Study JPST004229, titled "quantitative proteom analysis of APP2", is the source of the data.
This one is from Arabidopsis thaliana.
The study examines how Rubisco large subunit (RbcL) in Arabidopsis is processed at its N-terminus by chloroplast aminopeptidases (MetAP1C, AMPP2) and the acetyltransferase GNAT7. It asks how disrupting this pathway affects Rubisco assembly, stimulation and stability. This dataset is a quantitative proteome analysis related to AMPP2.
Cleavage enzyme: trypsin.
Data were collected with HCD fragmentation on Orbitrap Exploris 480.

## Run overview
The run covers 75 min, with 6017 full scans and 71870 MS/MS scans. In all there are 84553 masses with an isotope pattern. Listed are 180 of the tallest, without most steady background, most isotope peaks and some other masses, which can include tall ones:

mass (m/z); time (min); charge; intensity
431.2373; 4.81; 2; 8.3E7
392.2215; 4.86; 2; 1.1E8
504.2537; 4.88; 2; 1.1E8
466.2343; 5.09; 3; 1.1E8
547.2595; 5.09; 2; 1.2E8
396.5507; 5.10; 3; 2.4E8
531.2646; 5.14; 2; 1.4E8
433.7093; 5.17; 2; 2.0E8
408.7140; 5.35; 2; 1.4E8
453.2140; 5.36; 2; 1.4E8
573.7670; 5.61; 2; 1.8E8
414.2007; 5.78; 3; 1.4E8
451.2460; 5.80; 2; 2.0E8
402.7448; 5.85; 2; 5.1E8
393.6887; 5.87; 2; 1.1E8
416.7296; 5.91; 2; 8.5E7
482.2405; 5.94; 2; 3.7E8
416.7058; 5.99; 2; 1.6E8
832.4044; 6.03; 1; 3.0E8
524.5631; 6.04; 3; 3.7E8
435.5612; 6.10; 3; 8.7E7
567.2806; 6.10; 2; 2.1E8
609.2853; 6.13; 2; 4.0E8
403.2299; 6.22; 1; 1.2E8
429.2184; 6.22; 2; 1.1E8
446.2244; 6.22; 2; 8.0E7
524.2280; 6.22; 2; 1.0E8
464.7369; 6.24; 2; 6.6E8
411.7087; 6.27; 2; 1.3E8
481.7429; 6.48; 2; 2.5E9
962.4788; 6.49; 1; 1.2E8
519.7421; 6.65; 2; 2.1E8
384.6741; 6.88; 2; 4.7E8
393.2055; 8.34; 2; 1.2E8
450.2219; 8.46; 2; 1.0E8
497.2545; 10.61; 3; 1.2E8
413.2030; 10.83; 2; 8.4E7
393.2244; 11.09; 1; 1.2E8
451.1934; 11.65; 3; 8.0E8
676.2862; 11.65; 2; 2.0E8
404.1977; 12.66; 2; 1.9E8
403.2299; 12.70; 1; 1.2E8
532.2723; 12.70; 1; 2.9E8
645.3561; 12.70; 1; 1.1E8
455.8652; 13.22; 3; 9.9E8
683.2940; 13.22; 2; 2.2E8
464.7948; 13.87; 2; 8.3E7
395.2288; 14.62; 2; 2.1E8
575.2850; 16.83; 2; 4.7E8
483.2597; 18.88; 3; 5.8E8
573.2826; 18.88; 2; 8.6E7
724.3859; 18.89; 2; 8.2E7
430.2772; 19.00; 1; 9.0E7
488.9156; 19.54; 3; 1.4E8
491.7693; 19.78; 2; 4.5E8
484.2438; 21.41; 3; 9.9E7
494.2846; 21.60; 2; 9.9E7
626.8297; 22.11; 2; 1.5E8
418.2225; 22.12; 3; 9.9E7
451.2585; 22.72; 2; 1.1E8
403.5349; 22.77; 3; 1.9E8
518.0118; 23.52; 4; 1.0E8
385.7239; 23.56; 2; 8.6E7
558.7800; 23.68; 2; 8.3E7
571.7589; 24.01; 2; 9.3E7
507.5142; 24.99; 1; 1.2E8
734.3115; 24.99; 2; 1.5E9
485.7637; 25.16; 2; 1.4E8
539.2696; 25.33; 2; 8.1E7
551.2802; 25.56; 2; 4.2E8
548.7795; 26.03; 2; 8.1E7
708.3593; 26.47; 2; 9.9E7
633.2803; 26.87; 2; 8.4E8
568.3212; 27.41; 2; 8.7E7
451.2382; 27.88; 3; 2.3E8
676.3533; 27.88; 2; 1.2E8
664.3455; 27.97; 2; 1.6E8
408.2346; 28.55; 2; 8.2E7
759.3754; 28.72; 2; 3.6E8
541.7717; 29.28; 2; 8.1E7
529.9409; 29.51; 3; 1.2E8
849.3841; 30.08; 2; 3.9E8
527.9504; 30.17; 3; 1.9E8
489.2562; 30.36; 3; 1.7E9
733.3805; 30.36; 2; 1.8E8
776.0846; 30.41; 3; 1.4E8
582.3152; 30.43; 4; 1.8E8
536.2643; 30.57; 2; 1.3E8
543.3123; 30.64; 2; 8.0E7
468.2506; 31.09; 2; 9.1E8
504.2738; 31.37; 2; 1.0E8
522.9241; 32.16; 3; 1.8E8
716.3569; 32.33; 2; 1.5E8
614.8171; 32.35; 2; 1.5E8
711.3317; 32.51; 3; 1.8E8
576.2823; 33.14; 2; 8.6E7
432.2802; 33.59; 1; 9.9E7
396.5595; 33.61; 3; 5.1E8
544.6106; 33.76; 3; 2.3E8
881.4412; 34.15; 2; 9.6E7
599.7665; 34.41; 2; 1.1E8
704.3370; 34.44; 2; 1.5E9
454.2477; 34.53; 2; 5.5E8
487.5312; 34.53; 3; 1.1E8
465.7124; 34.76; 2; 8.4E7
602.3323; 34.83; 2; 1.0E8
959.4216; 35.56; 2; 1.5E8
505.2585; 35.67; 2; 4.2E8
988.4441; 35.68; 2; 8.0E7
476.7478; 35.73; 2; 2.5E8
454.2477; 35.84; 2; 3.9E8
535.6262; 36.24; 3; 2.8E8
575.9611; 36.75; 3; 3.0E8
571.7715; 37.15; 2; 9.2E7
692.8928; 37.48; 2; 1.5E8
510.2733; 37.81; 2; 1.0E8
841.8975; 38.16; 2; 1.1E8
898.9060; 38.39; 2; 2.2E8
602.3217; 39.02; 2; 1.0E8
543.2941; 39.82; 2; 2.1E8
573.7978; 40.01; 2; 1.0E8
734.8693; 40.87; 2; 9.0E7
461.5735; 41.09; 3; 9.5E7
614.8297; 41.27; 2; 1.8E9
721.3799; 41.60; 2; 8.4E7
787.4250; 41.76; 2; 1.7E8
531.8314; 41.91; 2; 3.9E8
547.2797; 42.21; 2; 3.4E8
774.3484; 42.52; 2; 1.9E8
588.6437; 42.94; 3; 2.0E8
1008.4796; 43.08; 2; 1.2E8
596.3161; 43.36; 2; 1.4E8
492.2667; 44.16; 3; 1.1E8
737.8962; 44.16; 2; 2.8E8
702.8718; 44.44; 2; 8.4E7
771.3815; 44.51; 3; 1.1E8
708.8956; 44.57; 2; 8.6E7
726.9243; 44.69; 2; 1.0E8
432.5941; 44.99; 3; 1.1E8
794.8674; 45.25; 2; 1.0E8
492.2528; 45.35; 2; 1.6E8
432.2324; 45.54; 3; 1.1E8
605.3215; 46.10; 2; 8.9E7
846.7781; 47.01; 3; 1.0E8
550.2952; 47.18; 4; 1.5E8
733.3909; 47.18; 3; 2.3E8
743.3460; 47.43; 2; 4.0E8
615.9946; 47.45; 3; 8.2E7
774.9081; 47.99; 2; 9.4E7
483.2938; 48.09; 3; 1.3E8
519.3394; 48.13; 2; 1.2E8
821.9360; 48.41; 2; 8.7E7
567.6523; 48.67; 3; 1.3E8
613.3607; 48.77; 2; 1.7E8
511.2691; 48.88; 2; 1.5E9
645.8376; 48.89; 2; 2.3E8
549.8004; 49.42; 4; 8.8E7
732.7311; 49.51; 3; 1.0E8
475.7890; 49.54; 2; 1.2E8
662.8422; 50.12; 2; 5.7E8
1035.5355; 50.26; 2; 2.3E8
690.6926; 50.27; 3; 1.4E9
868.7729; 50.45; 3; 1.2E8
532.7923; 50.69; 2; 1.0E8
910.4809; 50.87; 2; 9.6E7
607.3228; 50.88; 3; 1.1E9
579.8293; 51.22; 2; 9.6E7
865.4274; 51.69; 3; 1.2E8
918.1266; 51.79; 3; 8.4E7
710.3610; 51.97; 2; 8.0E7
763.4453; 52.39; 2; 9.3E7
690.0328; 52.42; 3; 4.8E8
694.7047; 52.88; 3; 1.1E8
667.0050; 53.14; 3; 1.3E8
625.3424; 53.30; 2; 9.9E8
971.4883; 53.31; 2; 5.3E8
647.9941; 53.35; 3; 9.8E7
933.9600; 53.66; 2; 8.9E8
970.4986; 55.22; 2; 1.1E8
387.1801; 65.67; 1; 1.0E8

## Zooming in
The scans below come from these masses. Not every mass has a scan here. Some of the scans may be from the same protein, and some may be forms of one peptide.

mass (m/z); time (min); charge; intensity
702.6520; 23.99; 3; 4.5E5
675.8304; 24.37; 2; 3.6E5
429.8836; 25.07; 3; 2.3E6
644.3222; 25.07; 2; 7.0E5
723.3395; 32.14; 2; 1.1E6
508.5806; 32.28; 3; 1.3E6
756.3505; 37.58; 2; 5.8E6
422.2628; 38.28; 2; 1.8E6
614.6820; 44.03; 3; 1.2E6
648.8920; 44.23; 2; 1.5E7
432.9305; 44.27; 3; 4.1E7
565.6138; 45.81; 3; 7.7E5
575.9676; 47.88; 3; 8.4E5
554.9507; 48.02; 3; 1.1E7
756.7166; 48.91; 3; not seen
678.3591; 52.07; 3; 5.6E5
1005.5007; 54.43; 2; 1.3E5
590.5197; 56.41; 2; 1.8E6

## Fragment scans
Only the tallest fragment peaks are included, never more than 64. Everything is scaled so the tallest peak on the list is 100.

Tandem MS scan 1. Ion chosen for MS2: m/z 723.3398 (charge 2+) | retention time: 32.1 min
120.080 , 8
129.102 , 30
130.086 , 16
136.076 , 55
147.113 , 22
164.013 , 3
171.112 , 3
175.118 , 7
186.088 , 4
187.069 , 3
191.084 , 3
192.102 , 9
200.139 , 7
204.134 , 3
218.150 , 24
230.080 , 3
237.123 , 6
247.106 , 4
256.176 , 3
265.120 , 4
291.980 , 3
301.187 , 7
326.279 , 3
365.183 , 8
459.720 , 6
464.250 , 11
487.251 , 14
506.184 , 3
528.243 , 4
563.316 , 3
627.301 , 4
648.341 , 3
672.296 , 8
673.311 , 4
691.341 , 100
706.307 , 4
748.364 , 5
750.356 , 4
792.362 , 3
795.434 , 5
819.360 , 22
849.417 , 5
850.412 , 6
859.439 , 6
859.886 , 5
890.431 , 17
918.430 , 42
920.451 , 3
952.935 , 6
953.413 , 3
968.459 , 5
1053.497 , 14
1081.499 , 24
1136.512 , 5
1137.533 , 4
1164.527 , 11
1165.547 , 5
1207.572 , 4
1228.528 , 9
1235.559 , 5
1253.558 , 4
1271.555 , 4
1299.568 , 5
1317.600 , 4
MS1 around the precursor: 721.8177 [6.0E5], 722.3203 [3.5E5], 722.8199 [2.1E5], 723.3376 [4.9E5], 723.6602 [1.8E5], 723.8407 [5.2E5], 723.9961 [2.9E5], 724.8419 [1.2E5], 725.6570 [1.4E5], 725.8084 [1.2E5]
Putative IDs: {"[+42.0106]-ASGREEFVYM[+15.9949]AK": "99%"}
Protein: 14-3-3-like protein GF14 omega (GRF2, Q01525)
Ion assignments: y1 at 147.113 | y2 at 218.150 | y3 at 365.183 | y4 at 528.243 | b6 at 672.296 | b7 at 819.360 | b8 at 918.430 | b8²⁺ at 459.720 | b9 at 1081.499 | b10 at 1228.528 | b11 at 1299.568 | y1-H2O at 129.102 | y1-NH3 at 130.086 | y2-H2O at 200.139 | y3-CH4SO at 301.187 | y4-CH4SO at 464.250 | y5-CH4SO at 563.316 | b10-CH4SO at 1164.527 | a8 at 890.431 | a9 at 1053.497 | precursor-CH4SO²⁺ at 691.341 | imm(F) at 120.080 | imm(Y) at 136.076

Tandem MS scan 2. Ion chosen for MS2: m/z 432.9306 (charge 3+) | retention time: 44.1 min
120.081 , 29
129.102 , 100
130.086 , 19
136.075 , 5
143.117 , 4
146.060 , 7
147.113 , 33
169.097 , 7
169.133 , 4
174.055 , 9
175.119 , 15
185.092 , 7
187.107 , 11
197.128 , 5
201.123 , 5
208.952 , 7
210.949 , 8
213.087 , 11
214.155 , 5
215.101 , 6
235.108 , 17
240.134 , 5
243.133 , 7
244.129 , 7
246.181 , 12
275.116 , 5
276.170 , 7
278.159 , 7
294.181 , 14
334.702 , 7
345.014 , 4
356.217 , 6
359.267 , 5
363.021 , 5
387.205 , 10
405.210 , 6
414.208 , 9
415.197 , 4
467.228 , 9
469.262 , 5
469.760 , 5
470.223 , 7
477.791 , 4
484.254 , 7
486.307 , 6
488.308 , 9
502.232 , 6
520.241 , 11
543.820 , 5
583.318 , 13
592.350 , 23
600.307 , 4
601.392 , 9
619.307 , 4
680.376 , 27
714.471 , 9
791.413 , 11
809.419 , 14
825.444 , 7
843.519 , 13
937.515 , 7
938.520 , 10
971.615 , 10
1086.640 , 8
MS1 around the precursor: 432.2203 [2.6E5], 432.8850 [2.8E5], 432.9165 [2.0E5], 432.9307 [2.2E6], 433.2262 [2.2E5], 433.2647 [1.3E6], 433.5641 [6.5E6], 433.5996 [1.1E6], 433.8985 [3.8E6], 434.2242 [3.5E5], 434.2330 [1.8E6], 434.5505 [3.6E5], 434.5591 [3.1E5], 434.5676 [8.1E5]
Putative IDs: {"IPDKEILEIVK": "99%"}
Protein: S-adenosylmethionine synthase 4 (METK4, Q9LUT2)
Ion assignments: y1 at 147.113 | y2 at 246.181 | y3 at 359.267 | y4 at 488.308 | y5 at 601.392 | y6 at 714.471 | y7 at 843.519 | y8 at 971.615 | y8²⁺ at 486.307 | y9 at 1086.640 | y9²⁺ at 543.820 | y10²⁺ at 592.350 | b8 at 938.520 | b8²⁺ at 469.760 | y1-H2O at 129.102 | y1-NH3 at 130.086 | y8-NH3²⁺ at 477.791 | internal-EIL at 356.217 | internal-PDKE at 470.223

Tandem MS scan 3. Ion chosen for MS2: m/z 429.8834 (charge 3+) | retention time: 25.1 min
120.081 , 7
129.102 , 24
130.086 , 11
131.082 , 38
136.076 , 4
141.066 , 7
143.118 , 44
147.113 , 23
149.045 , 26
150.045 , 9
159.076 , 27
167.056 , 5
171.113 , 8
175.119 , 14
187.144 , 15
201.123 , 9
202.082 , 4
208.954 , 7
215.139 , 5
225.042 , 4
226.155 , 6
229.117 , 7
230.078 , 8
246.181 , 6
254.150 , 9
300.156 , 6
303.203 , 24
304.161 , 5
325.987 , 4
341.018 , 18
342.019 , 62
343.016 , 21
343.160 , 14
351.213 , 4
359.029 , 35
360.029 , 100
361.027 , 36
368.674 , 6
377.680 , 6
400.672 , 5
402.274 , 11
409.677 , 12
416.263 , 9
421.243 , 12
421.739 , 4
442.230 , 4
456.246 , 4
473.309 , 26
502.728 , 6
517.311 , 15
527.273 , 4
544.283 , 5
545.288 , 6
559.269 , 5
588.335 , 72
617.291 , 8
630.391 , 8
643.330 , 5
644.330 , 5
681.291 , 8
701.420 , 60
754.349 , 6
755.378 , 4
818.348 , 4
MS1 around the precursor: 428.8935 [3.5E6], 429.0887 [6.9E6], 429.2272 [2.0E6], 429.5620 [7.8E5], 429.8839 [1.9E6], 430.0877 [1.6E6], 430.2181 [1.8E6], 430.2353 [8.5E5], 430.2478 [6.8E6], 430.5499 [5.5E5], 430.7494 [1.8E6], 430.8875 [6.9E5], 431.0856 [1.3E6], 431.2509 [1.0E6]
Putative IDs: {"GLLSVHTM[+15.9949]EER": "90%"}
Protein: CobW C-terminal domain-containing protein (At1g80480, A0A654ESB2)
Ion assignments: y1 at 175.119 | y2 at 304.161 | y5 at 681.291 | y6 at 818.348 | y6²⁺ at 409.677 | y8²⁺ at 502.728 | y9²⁺ at 559.269 | b2 at 171.113 | y5-CH4SO at 617.291 | y6-CH4SO at 754.349 | y6-CH4SO²⁺ at 377.680 | y6-H2O²⁺ at 400.672 | y9-CH4SO²⁺ at 527.273 | a2 at 143.118

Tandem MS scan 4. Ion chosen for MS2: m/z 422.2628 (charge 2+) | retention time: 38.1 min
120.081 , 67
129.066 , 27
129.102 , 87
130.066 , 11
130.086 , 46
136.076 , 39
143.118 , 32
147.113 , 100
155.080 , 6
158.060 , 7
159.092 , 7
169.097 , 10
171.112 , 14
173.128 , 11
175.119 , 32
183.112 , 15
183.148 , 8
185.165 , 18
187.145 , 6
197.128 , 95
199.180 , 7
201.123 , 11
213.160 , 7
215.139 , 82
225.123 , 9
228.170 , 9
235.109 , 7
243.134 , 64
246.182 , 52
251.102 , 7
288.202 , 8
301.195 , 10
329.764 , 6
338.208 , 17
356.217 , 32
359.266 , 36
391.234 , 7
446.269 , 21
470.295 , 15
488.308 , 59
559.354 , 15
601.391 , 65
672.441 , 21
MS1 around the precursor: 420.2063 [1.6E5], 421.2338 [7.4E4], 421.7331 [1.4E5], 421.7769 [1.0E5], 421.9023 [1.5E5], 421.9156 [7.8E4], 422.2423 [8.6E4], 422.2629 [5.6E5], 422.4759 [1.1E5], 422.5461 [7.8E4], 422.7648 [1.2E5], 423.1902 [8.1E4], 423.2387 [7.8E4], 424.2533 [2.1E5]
Against scan 2, this peptide measures about 453.26 Da lighter. The peaks in common include that scan's y1, y2, y3, y4 and y5.
Putative IDs: {"EILEIVK": "95%"}
Protein: S-adenosylmethionine synthase 4 (METK4, Q9LUT2) (or a close relative)
Ion assignments: y1 at 147.113 | y2 at 246.182 | y3 at 359.266 | y4 at 488.308 | y5 at 601.391 | y5²⁺ at 301.195 | b2 at 243.134 | b3 at 356.217 | y1-H2O at 129.102 | y1-NH3 at 130.086 | y2-H2O at 228.170 | y4-H2O at 470.295 | b2-H2O at 225.123 | b3-H2O at 338.208 | a2 at 215.139 | internal-IV-CO at 185.165 | internal-IV at 213.160

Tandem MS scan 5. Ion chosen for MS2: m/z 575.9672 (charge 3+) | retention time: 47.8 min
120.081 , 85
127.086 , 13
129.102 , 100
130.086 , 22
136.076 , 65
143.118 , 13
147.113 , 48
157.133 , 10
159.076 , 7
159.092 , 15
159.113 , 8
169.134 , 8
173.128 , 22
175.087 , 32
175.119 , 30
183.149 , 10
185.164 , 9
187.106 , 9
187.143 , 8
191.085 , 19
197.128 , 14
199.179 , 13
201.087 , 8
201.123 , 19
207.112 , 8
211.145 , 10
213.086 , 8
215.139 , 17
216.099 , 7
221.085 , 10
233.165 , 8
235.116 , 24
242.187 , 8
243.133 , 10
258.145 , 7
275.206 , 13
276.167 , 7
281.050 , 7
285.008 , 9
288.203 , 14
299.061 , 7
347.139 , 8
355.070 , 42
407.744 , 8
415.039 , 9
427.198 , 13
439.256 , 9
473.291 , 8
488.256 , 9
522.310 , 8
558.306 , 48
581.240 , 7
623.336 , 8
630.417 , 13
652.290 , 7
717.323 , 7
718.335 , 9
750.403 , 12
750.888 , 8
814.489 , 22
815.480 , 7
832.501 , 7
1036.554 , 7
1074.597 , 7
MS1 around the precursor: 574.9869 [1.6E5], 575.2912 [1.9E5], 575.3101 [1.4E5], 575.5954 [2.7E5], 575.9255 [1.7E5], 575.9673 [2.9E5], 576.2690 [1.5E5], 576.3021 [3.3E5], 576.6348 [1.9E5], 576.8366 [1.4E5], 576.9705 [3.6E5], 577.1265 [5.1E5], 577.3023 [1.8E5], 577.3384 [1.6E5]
Putative IDs: not identified

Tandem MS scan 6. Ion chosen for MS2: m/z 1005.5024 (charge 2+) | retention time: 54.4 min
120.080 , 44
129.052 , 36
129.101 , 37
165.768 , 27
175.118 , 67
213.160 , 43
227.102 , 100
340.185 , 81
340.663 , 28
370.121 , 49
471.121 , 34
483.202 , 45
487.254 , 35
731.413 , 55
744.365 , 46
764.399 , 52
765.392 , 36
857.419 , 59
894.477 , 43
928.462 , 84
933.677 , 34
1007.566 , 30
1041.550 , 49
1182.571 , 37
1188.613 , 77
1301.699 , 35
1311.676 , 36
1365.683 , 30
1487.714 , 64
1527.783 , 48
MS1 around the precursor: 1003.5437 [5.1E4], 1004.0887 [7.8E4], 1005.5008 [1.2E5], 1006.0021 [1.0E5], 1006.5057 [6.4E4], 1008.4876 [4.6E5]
Putative IDs: {"[-17.0265]-QEELPELFLAQTGTGTHR": "90%"}
Protein: Pentatricopeptide repeat-containing protein At5g46580, chloroplastic (At5g46580, Q9LS25)
Ion assignments: y1 at 175.118 | y8 at 857.419 | y9 at 928.462 | y10 at 1041.550 | y11 at 1188.613 | y12 at 1301.699 | y14 at 1527.783 | y14²⁺ at 764.399 | b3 at 370.121 | b4 at 483.202 | b12-NH3 at 1365.683 | internal-PE at 227.102 | internal-ELP at 340.185 | internal-PELF at 487.254 | imm(F) at 120.080

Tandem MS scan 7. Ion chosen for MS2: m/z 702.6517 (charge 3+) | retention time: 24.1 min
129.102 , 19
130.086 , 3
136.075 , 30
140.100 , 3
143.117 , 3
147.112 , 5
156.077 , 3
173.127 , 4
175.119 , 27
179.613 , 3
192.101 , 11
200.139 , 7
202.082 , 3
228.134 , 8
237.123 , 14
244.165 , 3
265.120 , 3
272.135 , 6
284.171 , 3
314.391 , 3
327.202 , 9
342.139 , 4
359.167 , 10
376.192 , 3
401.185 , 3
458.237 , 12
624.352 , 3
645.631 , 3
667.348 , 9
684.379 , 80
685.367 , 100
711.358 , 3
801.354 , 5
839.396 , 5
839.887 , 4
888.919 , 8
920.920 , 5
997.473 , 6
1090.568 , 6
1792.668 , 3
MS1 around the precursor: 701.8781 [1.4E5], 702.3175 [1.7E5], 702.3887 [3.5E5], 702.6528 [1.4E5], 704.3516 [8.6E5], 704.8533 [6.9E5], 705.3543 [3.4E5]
Putative IDs: {"YTYGSSSGPHAPVPSAM[+15.9949]DHK selected as M+1": "90%"}
Protein: Protein SRC2 homolog (SRC2, O04023)
Ion assignments: y1 at 147.112 | y2 at 284.171 | y7 at 801.354 | y7²⁺ at 401.185 | y9 at 997.473 | y17²⁺ at 839.396 | y18²⁺ at 920.920 | b2 at 265.120 | y1-H2O at 129.102 | y1-NH3 at 130.086 | y18-CH4SO²⁺ at 888.919 | a2 at 237.123 | imm(Y) at 136.075

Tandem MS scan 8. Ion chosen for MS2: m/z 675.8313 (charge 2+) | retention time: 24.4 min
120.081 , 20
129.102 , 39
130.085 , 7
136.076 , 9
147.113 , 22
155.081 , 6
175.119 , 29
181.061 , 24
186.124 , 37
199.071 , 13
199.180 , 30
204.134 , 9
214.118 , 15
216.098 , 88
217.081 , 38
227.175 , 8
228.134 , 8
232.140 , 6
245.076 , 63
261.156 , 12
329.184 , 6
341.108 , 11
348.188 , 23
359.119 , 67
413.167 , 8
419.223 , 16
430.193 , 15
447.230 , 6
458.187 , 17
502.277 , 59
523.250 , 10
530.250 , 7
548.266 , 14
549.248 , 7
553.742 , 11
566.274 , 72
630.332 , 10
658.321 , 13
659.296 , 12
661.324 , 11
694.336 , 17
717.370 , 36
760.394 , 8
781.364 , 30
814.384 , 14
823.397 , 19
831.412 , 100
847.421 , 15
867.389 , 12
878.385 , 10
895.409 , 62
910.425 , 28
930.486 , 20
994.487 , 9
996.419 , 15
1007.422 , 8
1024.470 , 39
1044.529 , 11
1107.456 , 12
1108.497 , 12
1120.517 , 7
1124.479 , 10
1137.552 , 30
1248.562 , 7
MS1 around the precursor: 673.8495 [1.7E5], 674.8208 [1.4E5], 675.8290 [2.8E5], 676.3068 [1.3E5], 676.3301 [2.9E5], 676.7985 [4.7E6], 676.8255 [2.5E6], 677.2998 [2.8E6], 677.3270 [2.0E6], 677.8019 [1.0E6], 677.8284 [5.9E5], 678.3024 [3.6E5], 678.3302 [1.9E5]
Putative IDs: {"IIQETNESW[+31.9898]AK": "40%", "none of these": "60%"}
Protein: Soluble inorganic pyrophosphatase 6, chloroplastic (PPA6, Q9LXC9), if the peptide is right
Ion assignments: y1 at 147.113 | y4 at 523.250 | y7 at 867.389 | y8 at 996.419 | y9 at 1124.479 | b2 at 227.175 | y1-H2O at 129.102 | y1-NH3 at 130.085 | y9-NH3 at 1107.456 | y9-H2O²⁺ at 553.742 | a2 at 199.180

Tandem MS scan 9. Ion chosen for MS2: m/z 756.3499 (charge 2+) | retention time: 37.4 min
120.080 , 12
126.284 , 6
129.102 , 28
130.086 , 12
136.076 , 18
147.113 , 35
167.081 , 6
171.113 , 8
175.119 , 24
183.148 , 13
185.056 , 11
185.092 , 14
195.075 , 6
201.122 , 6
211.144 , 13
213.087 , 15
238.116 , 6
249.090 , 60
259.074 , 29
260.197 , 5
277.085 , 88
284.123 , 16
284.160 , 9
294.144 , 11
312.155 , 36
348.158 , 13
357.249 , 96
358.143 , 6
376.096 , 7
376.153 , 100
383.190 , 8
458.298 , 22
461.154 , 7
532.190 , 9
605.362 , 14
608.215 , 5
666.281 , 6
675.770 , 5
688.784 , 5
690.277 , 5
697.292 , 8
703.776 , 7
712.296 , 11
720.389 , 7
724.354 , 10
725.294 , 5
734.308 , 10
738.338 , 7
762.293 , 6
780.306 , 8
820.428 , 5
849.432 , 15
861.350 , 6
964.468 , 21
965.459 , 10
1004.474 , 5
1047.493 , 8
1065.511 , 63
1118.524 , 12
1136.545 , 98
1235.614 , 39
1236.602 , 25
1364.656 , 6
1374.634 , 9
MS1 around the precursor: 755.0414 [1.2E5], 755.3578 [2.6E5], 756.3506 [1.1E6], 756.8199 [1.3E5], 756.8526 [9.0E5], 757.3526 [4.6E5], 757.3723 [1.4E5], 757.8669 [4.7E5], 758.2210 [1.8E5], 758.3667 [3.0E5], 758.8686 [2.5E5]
Putative IDs: {"M[+15.9949]EVATDEDFTPIK": "99%"}
Protein: Soluble inorganic pyrophosphatase 6, chloroplastic (PPA6, Q9LXC9)
Ion assignments: y1 at 147.113 | y2 at 260.197 | y3 at 357.249 | y4 at 458.298 | y5 at 605.362 | y6 at 720.389 | y7 at 849.432 | y8 at 964.468 | y9 at 1065.511 | y10 at 1136.545 | y11 at 1235.614 | y12 at 1364.656 | b2 at 277.085 | b3 at 376.153 | y1-H2O at 129.102 | y1-NH3 at 130.086 | y9-H2O at 1047.493 | b2-CH4SO at 213.087 | b2-H2O at 259.074 | b3-CH4SO at 312.155 | b3-H2O at 358.143 | b4-CH4SO at 383.190 | a2 at 249.090 | a3 at 348.158 | precursor-CH4SO²⁺ at 724.354 | internal-VA at 171.113 | internal-PI-CO at 183.148 | internal-PI at 211.144 | internal-TDED at 461.154 | imm(F) at 120.080

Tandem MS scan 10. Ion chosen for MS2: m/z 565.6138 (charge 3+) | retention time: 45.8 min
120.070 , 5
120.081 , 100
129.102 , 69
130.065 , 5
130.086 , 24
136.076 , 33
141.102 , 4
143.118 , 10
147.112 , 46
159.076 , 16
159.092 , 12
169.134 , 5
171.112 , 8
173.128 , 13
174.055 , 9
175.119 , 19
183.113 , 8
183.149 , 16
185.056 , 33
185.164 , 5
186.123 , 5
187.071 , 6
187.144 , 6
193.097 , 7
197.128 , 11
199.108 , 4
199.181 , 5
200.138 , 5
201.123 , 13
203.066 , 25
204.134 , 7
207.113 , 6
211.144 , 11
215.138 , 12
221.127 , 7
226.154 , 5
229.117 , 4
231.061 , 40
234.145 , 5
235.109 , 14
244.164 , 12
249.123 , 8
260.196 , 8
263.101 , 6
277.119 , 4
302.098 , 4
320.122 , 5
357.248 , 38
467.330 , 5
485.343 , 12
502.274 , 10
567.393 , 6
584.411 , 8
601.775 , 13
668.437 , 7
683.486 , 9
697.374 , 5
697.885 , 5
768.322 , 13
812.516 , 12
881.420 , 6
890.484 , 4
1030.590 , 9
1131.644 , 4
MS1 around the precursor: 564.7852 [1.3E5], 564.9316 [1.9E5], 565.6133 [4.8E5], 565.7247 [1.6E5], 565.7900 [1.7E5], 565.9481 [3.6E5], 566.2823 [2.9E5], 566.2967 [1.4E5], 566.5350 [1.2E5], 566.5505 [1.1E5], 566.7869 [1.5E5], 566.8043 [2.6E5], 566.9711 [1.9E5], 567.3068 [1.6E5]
Putative IDs: {"DDADFTW[+31.9898]EVVKPLK": "90%"}
Protein: S-adenosylmethionine synthase 4 (METK4, Q9LUT2)
Ion assignments: y1 at 147.112 | y2 at 260.196 | y3 at 357.248 | y4 at 485.343 | y5 at 584.411 | y6 at 683.486 | y7 at 812.516 | y8 at 1030.590 | y9 at 1131.644 | y11²⁺ at 697.374 | b2 at 231.061 | b3 at 302.098 | y1-H2O at 129.102 | y1-NH3 at 130.086 | y4-H2O at 467.330 | y5-NH3 at 567.393 | a2 at 203.066 | internal-DA-CO at 159.076 | internal-PL-CO at 183.149 | internal-DA at 187.071 | internal-EV-CO at 201.123 | internal-PL at 211.144 | internal-FT-CO at 221.127 | internal-KP at 226.154 | internal-EV at 229.117 | internal-DF-CO at 235.109 | internal-FT at 249.123 | internal-DF at 263.101 | internal-TW[+31.9898] at 320.122 | imm(F) at 120.081 | imm(W) at 159.092

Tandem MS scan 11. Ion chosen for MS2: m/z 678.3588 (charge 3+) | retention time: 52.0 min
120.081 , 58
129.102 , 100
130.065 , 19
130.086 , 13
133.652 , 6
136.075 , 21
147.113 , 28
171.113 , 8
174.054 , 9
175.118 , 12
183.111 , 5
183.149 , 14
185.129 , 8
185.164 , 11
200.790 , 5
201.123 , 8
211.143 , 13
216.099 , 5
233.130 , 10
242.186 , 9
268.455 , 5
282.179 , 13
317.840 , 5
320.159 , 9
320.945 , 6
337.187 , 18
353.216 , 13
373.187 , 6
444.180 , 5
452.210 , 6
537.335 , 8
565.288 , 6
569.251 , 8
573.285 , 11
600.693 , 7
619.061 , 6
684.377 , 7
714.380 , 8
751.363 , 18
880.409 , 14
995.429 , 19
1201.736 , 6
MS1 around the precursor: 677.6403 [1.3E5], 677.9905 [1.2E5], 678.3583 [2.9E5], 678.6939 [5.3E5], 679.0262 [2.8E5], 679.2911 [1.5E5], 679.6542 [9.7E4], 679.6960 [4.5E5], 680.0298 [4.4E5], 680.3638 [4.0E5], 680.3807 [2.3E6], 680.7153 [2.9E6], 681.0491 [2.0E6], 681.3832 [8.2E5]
Putative IDs: {"IKPLAALAM[+15.9949]IDEGELDW[+3.9949]K": "40%", "none of these": "60%"}
Protein: Soluble inorganic pyrophosphatase 6, chloroplastic (PPA6, Q9LXC9), if the peptide is right
Ion assignments: y1 at 147.113 | y2 at 337.187 | y3 at 452.210 | y4 at 565.288 | y6 at 751.363 | y7 at 880.409 | y8 at 995.429 | b2 at 242.186 | y1-H2O at 129.102 | y1-NH3 at 130.086 | y2-NH3 at 320.159 | internal-PLA at 282.179 | internal-PLAA at 353.216 | internal-PLAALA at 537.335

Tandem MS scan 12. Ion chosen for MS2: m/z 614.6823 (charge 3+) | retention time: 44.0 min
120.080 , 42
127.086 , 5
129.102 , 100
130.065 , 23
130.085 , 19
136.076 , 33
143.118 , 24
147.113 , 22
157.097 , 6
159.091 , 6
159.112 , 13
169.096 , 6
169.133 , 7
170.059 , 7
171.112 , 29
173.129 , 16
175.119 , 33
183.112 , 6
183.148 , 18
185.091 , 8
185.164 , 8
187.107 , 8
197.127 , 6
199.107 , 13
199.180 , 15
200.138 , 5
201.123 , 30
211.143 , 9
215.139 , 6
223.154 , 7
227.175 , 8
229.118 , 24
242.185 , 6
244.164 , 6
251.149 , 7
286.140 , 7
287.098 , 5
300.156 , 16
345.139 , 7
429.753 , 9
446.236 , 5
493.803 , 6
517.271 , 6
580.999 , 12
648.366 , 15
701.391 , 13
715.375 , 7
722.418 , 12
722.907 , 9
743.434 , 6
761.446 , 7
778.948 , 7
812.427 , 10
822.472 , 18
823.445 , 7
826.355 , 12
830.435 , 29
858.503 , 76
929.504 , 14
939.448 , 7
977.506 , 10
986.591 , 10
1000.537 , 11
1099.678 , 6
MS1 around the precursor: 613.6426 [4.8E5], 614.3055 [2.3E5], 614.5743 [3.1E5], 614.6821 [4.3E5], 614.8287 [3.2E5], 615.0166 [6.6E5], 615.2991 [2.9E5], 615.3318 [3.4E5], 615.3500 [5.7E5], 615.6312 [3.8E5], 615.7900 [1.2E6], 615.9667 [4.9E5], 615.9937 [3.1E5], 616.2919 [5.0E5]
Putative IDs: {"TPSLSEQLKPLSATTLR": "99%"}
Protein: Pentatricopeptide repeat-containing protein At5g46580, chloroplastic (At5g46580, Q9LS25)
Ion assignments: y1 at 175.119 | y6 at 648.366 | y7 at 761.446 | y8 at 858.503 | y8²⁺ at 429.753 | y9 at 986.591 | y9²⁺ at 493.803 | y10 at 1099.678 | y13²⁺ at 722.418 | y14²⁺ at 778.948 | y15²⁺ at 822.472 | y16³⁺ at 580.999 | b2 at 199.107 | b3 at 286.140 | y7-H2O at 743.434 | a2 at 171.112 | internal-SEQ at 345.139
Likely interfering peptide: DLAVEGNEIIR, 2+, precursor 614.83. Ions: b2 at 229.118 | b3 at 300.156 | y6 at 701.391 | y7 at 830.435 | y8 at 929.504 | y9 at 1000.537

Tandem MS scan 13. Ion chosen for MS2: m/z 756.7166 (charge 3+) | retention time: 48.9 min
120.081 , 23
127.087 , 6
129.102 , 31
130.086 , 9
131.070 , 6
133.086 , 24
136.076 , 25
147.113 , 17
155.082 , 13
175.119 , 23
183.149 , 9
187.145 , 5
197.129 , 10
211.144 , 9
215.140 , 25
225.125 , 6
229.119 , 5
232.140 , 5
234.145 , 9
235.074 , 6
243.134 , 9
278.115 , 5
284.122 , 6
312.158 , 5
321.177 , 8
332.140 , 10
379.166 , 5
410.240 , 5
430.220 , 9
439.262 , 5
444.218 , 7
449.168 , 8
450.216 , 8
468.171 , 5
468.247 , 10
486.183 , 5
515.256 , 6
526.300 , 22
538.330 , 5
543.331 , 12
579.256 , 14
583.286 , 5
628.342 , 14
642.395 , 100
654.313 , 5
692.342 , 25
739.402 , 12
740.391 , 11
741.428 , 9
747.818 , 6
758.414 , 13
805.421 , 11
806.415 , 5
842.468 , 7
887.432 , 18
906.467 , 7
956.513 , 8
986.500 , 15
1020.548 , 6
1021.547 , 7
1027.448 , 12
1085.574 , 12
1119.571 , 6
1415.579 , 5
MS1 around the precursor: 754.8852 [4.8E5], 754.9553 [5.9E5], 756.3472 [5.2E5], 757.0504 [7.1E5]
Putative IDs: {"SM[+15.9949]DVKPNVVVYNTLLEAM[+15.9949]GR": "99%"}
Protein: Pentatricopeptide repeat-containing protein At5g46580, chloroplastic (At5g46580, Q9LS25)
Ion assignments: y1 at 175.119 | y2 at 232.140 | y4 at 450.216 | y5 at 579.256 | y6 at 692.342 | y7 at 805.421 | y8 at 906.467 | b2 at 235.074 | b4 at 449.168 | b8 at 887.432 | b8²⁺ at 444.218 | b9 at 986.500 | b10 at 1085.574 | y5-CH4SO at 515.256 | y6-CH4SO at 628.342 | y7-CH4SO at 741.428 | y8-CH4SO at 842.468 | y9-CH4SO at 956.513 | y10-H2O²⁺ at 583.286 | internal-PNVV at 410.240 | imm(Y) at 136.076

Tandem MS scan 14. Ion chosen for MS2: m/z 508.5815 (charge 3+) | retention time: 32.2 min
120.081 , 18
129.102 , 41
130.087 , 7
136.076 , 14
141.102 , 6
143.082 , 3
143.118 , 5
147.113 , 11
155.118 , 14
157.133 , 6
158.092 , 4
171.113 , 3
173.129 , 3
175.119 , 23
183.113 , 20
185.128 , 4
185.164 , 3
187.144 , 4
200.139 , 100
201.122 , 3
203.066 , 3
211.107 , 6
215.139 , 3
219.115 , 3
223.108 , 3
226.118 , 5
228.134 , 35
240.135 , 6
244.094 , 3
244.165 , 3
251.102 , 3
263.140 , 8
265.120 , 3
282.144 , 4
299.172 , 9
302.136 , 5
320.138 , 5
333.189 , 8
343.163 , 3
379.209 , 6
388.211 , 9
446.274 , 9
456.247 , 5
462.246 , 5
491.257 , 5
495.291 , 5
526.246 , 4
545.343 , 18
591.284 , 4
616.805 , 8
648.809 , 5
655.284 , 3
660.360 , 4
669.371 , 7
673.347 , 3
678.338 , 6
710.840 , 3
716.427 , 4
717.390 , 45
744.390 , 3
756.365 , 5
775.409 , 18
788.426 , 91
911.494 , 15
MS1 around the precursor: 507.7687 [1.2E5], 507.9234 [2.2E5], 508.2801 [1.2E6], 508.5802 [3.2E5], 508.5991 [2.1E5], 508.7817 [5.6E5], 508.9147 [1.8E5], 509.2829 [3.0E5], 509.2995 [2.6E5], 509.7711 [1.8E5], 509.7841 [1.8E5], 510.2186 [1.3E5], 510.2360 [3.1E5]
Putative IDs: {"NLNREELEM[+15.9949]GFR": "99%"}
Protein: a variant or close relative of CobW C-terminal domain-containing protein (At1g80480, A0A654ESB2)
Ion assignments: y1 at 175.119 | y3 at 379.209 | y4 at 526.246 | y5 at 655.284 | y10²⁺ at 648.809 | b2 at 228.134 | b6 at 756.365 | y1-NH3 at 158.092 | y4-CH4SO at 462.246 | y10-CH4SO²⁺ at 616.805 | b2-NH3 at 211.107 | a2 at 200.139 | imm(F) at 120.081
Likely interfering peptide: NLAGDVIGTR, 2+, precursor 508.28. Ions: b3 at 299.172 | y3 at 333.189 | y4 at 446.274 | y5 at 545.343 | y7 at 717.390 | y8 at 788.426

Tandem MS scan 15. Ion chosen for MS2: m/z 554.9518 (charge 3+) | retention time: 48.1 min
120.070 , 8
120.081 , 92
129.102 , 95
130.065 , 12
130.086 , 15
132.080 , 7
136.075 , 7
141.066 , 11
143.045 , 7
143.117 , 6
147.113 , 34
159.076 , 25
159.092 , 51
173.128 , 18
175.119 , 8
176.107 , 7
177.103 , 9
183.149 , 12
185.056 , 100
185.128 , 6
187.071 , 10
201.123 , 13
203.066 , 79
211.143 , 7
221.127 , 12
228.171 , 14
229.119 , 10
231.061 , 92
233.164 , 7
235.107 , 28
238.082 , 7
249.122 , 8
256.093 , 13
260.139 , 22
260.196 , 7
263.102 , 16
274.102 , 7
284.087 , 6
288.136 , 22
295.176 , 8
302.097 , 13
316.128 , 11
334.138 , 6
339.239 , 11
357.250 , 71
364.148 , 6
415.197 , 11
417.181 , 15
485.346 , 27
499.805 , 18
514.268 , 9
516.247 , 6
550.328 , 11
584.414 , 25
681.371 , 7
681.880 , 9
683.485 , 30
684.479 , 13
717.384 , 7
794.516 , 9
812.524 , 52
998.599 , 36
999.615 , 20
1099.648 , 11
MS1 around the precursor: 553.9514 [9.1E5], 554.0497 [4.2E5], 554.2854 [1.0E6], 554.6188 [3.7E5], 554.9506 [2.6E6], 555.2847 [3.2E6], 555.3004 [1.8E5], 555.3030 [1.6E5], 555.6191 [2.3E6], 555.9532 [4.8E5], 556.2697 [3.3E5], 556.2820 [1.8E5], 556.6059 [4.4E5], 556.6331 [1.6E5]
Against scan 10, the neutral mass is about 31.99 Da lighter. Recurring here: that scan's b3, y1, y2, y3, y4, y5, y6 and y7. Shifted by that mass, divided by the ion's charge: that scan's y8 to 998.599, y9 to 1099.648, y11²⁺ to 681.371.
Putative IDs: {"DDADFTWEVVKPLK": "99%"}
Protein: S-adenosylmethionine synthase 4 (METK4, Q9LUT2)
Ion assignments: y1 at 147.113 | y2 at 260.196 | y3 at 357.250 | y4 at 485.346 | y5 at 584.414 | y6 at 683.485 | y7 at 812.524 | y8 at 998.599 | y8²⁺ at 499.805 | y9 at 1099.648 | y9²⁺ at 550.328 | y11²⁺ at 681.371 | b2 at 231.061 | b3 at 302.097 | y1-H2O at 129.102 | y1-NH3 at 130.086 | y3-H2O at 339.239 | y7-H2O at 794.516 | b3-H2O at 284.087 | a2 at 203.066 | a3 at 274.102 | internal-DA-CO at 159.076 | internal-PL-CO at 183.149 | internal-DA at 187.071 | internal-EV-CO at 201.123 | internal-PL at 211.143 | internal-FT-CO at 221.127 | internal-VK at 228.171 | internal-EV at 229.119 | internal-DF-CO at 235.107 | internal-FT at 249.122 | internal-TW-CO at 260.139 | internal-DF at 263.102 | internal-TW at 288.136 | internal-WE at 316.128 | internal-ADF at 334.138 | internal-DFT at 364.148 | internal-WEV at 415.197 | internal-WEVV at 514.268 | internal-TWEV at 516.247 | imm(F) at 120.081 | imm(W) at 159.092

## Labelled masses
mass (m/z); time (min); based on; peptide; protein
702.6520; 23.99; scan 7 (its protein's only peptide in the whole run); YTYGSSSGPHAPVPSAM[+15.9949]DHK selected as M+1; SRC2 (rests on one peptide)
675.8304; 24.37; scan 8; IIQETNESW[+31.9898]AK (only a guess); PPA6, if the peptide is right
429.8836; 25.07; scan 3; GLLSVHTM[+15.9949]EER; CobW C-terminal domain-containing protein (A0A654ESB2)
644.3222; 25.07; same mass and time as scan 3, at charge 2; GLLSVHTM[+15.9949]EER; CobW C-terminal domain-containing protein (A0A654ESB2)
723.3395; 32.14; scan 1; [+42.0106]-ASGREEFVYM[+15.9949]AK; GRF2
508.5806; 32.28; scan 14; NLNREELEM[+15.9949]GFR; a variant or close relative of CobW C-terminal domain-containing protein (A0A654ESB2)
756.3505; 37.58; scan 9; M[+15.9949]EVATDEDFTPIK; PPA6
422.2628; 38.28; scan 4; EILEIVK; METK4 (or a close relative)
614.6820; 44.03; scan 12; TPSLSEQLKPLSATTLR; At5g46580
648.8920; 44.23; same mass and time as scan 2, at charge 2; IPDKEILEIVK; METK4
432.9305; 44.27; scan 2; IPDKEILEIVK; METK4
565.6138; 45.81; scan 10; DDADFTW[+31.9898]EVVKPLK; METK4
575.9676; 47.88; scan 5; unknown; -
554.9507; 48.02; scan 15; DDADFTWEVVKPLK; METK4
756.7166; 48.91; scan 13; SM[+15.9949]DVKPNVVVYNTLLEAM[+15.9949]GR; At5g46580
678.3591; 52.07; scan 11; IKPLAALAM[+15.9949]IDEGELDW[+3.9949]K (only a guess); PPA6, if the peptide is right
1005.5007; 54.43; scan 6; [-17.0265]-QEELPELFLAQTGTGTHR; At5g46580
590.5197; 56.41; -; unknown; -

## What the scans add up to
- Scans 2, 4, 10 and 15: 3 peptides of S-adenosylmethionine synthase 4 (METK4, Q9LUT2). These scans cover residues 328-338 and 374-387 of its 393 residues. 1 of the peptides could also come from a close relative.
- Scans 3 and 14: 2 peptides of CobW C-terminal domain-containing protein (At1g80480, A0A654ESB2) or of its close relatives.
- Scans 6, 12 and 13: 3 peptides of Pentatricopeptide repeat-containing protein At5g46580, chloroplastic (At5g46580, Q9LS25). These scans cover residues 62-78, 319-338 and 642-659 of its 711 residues.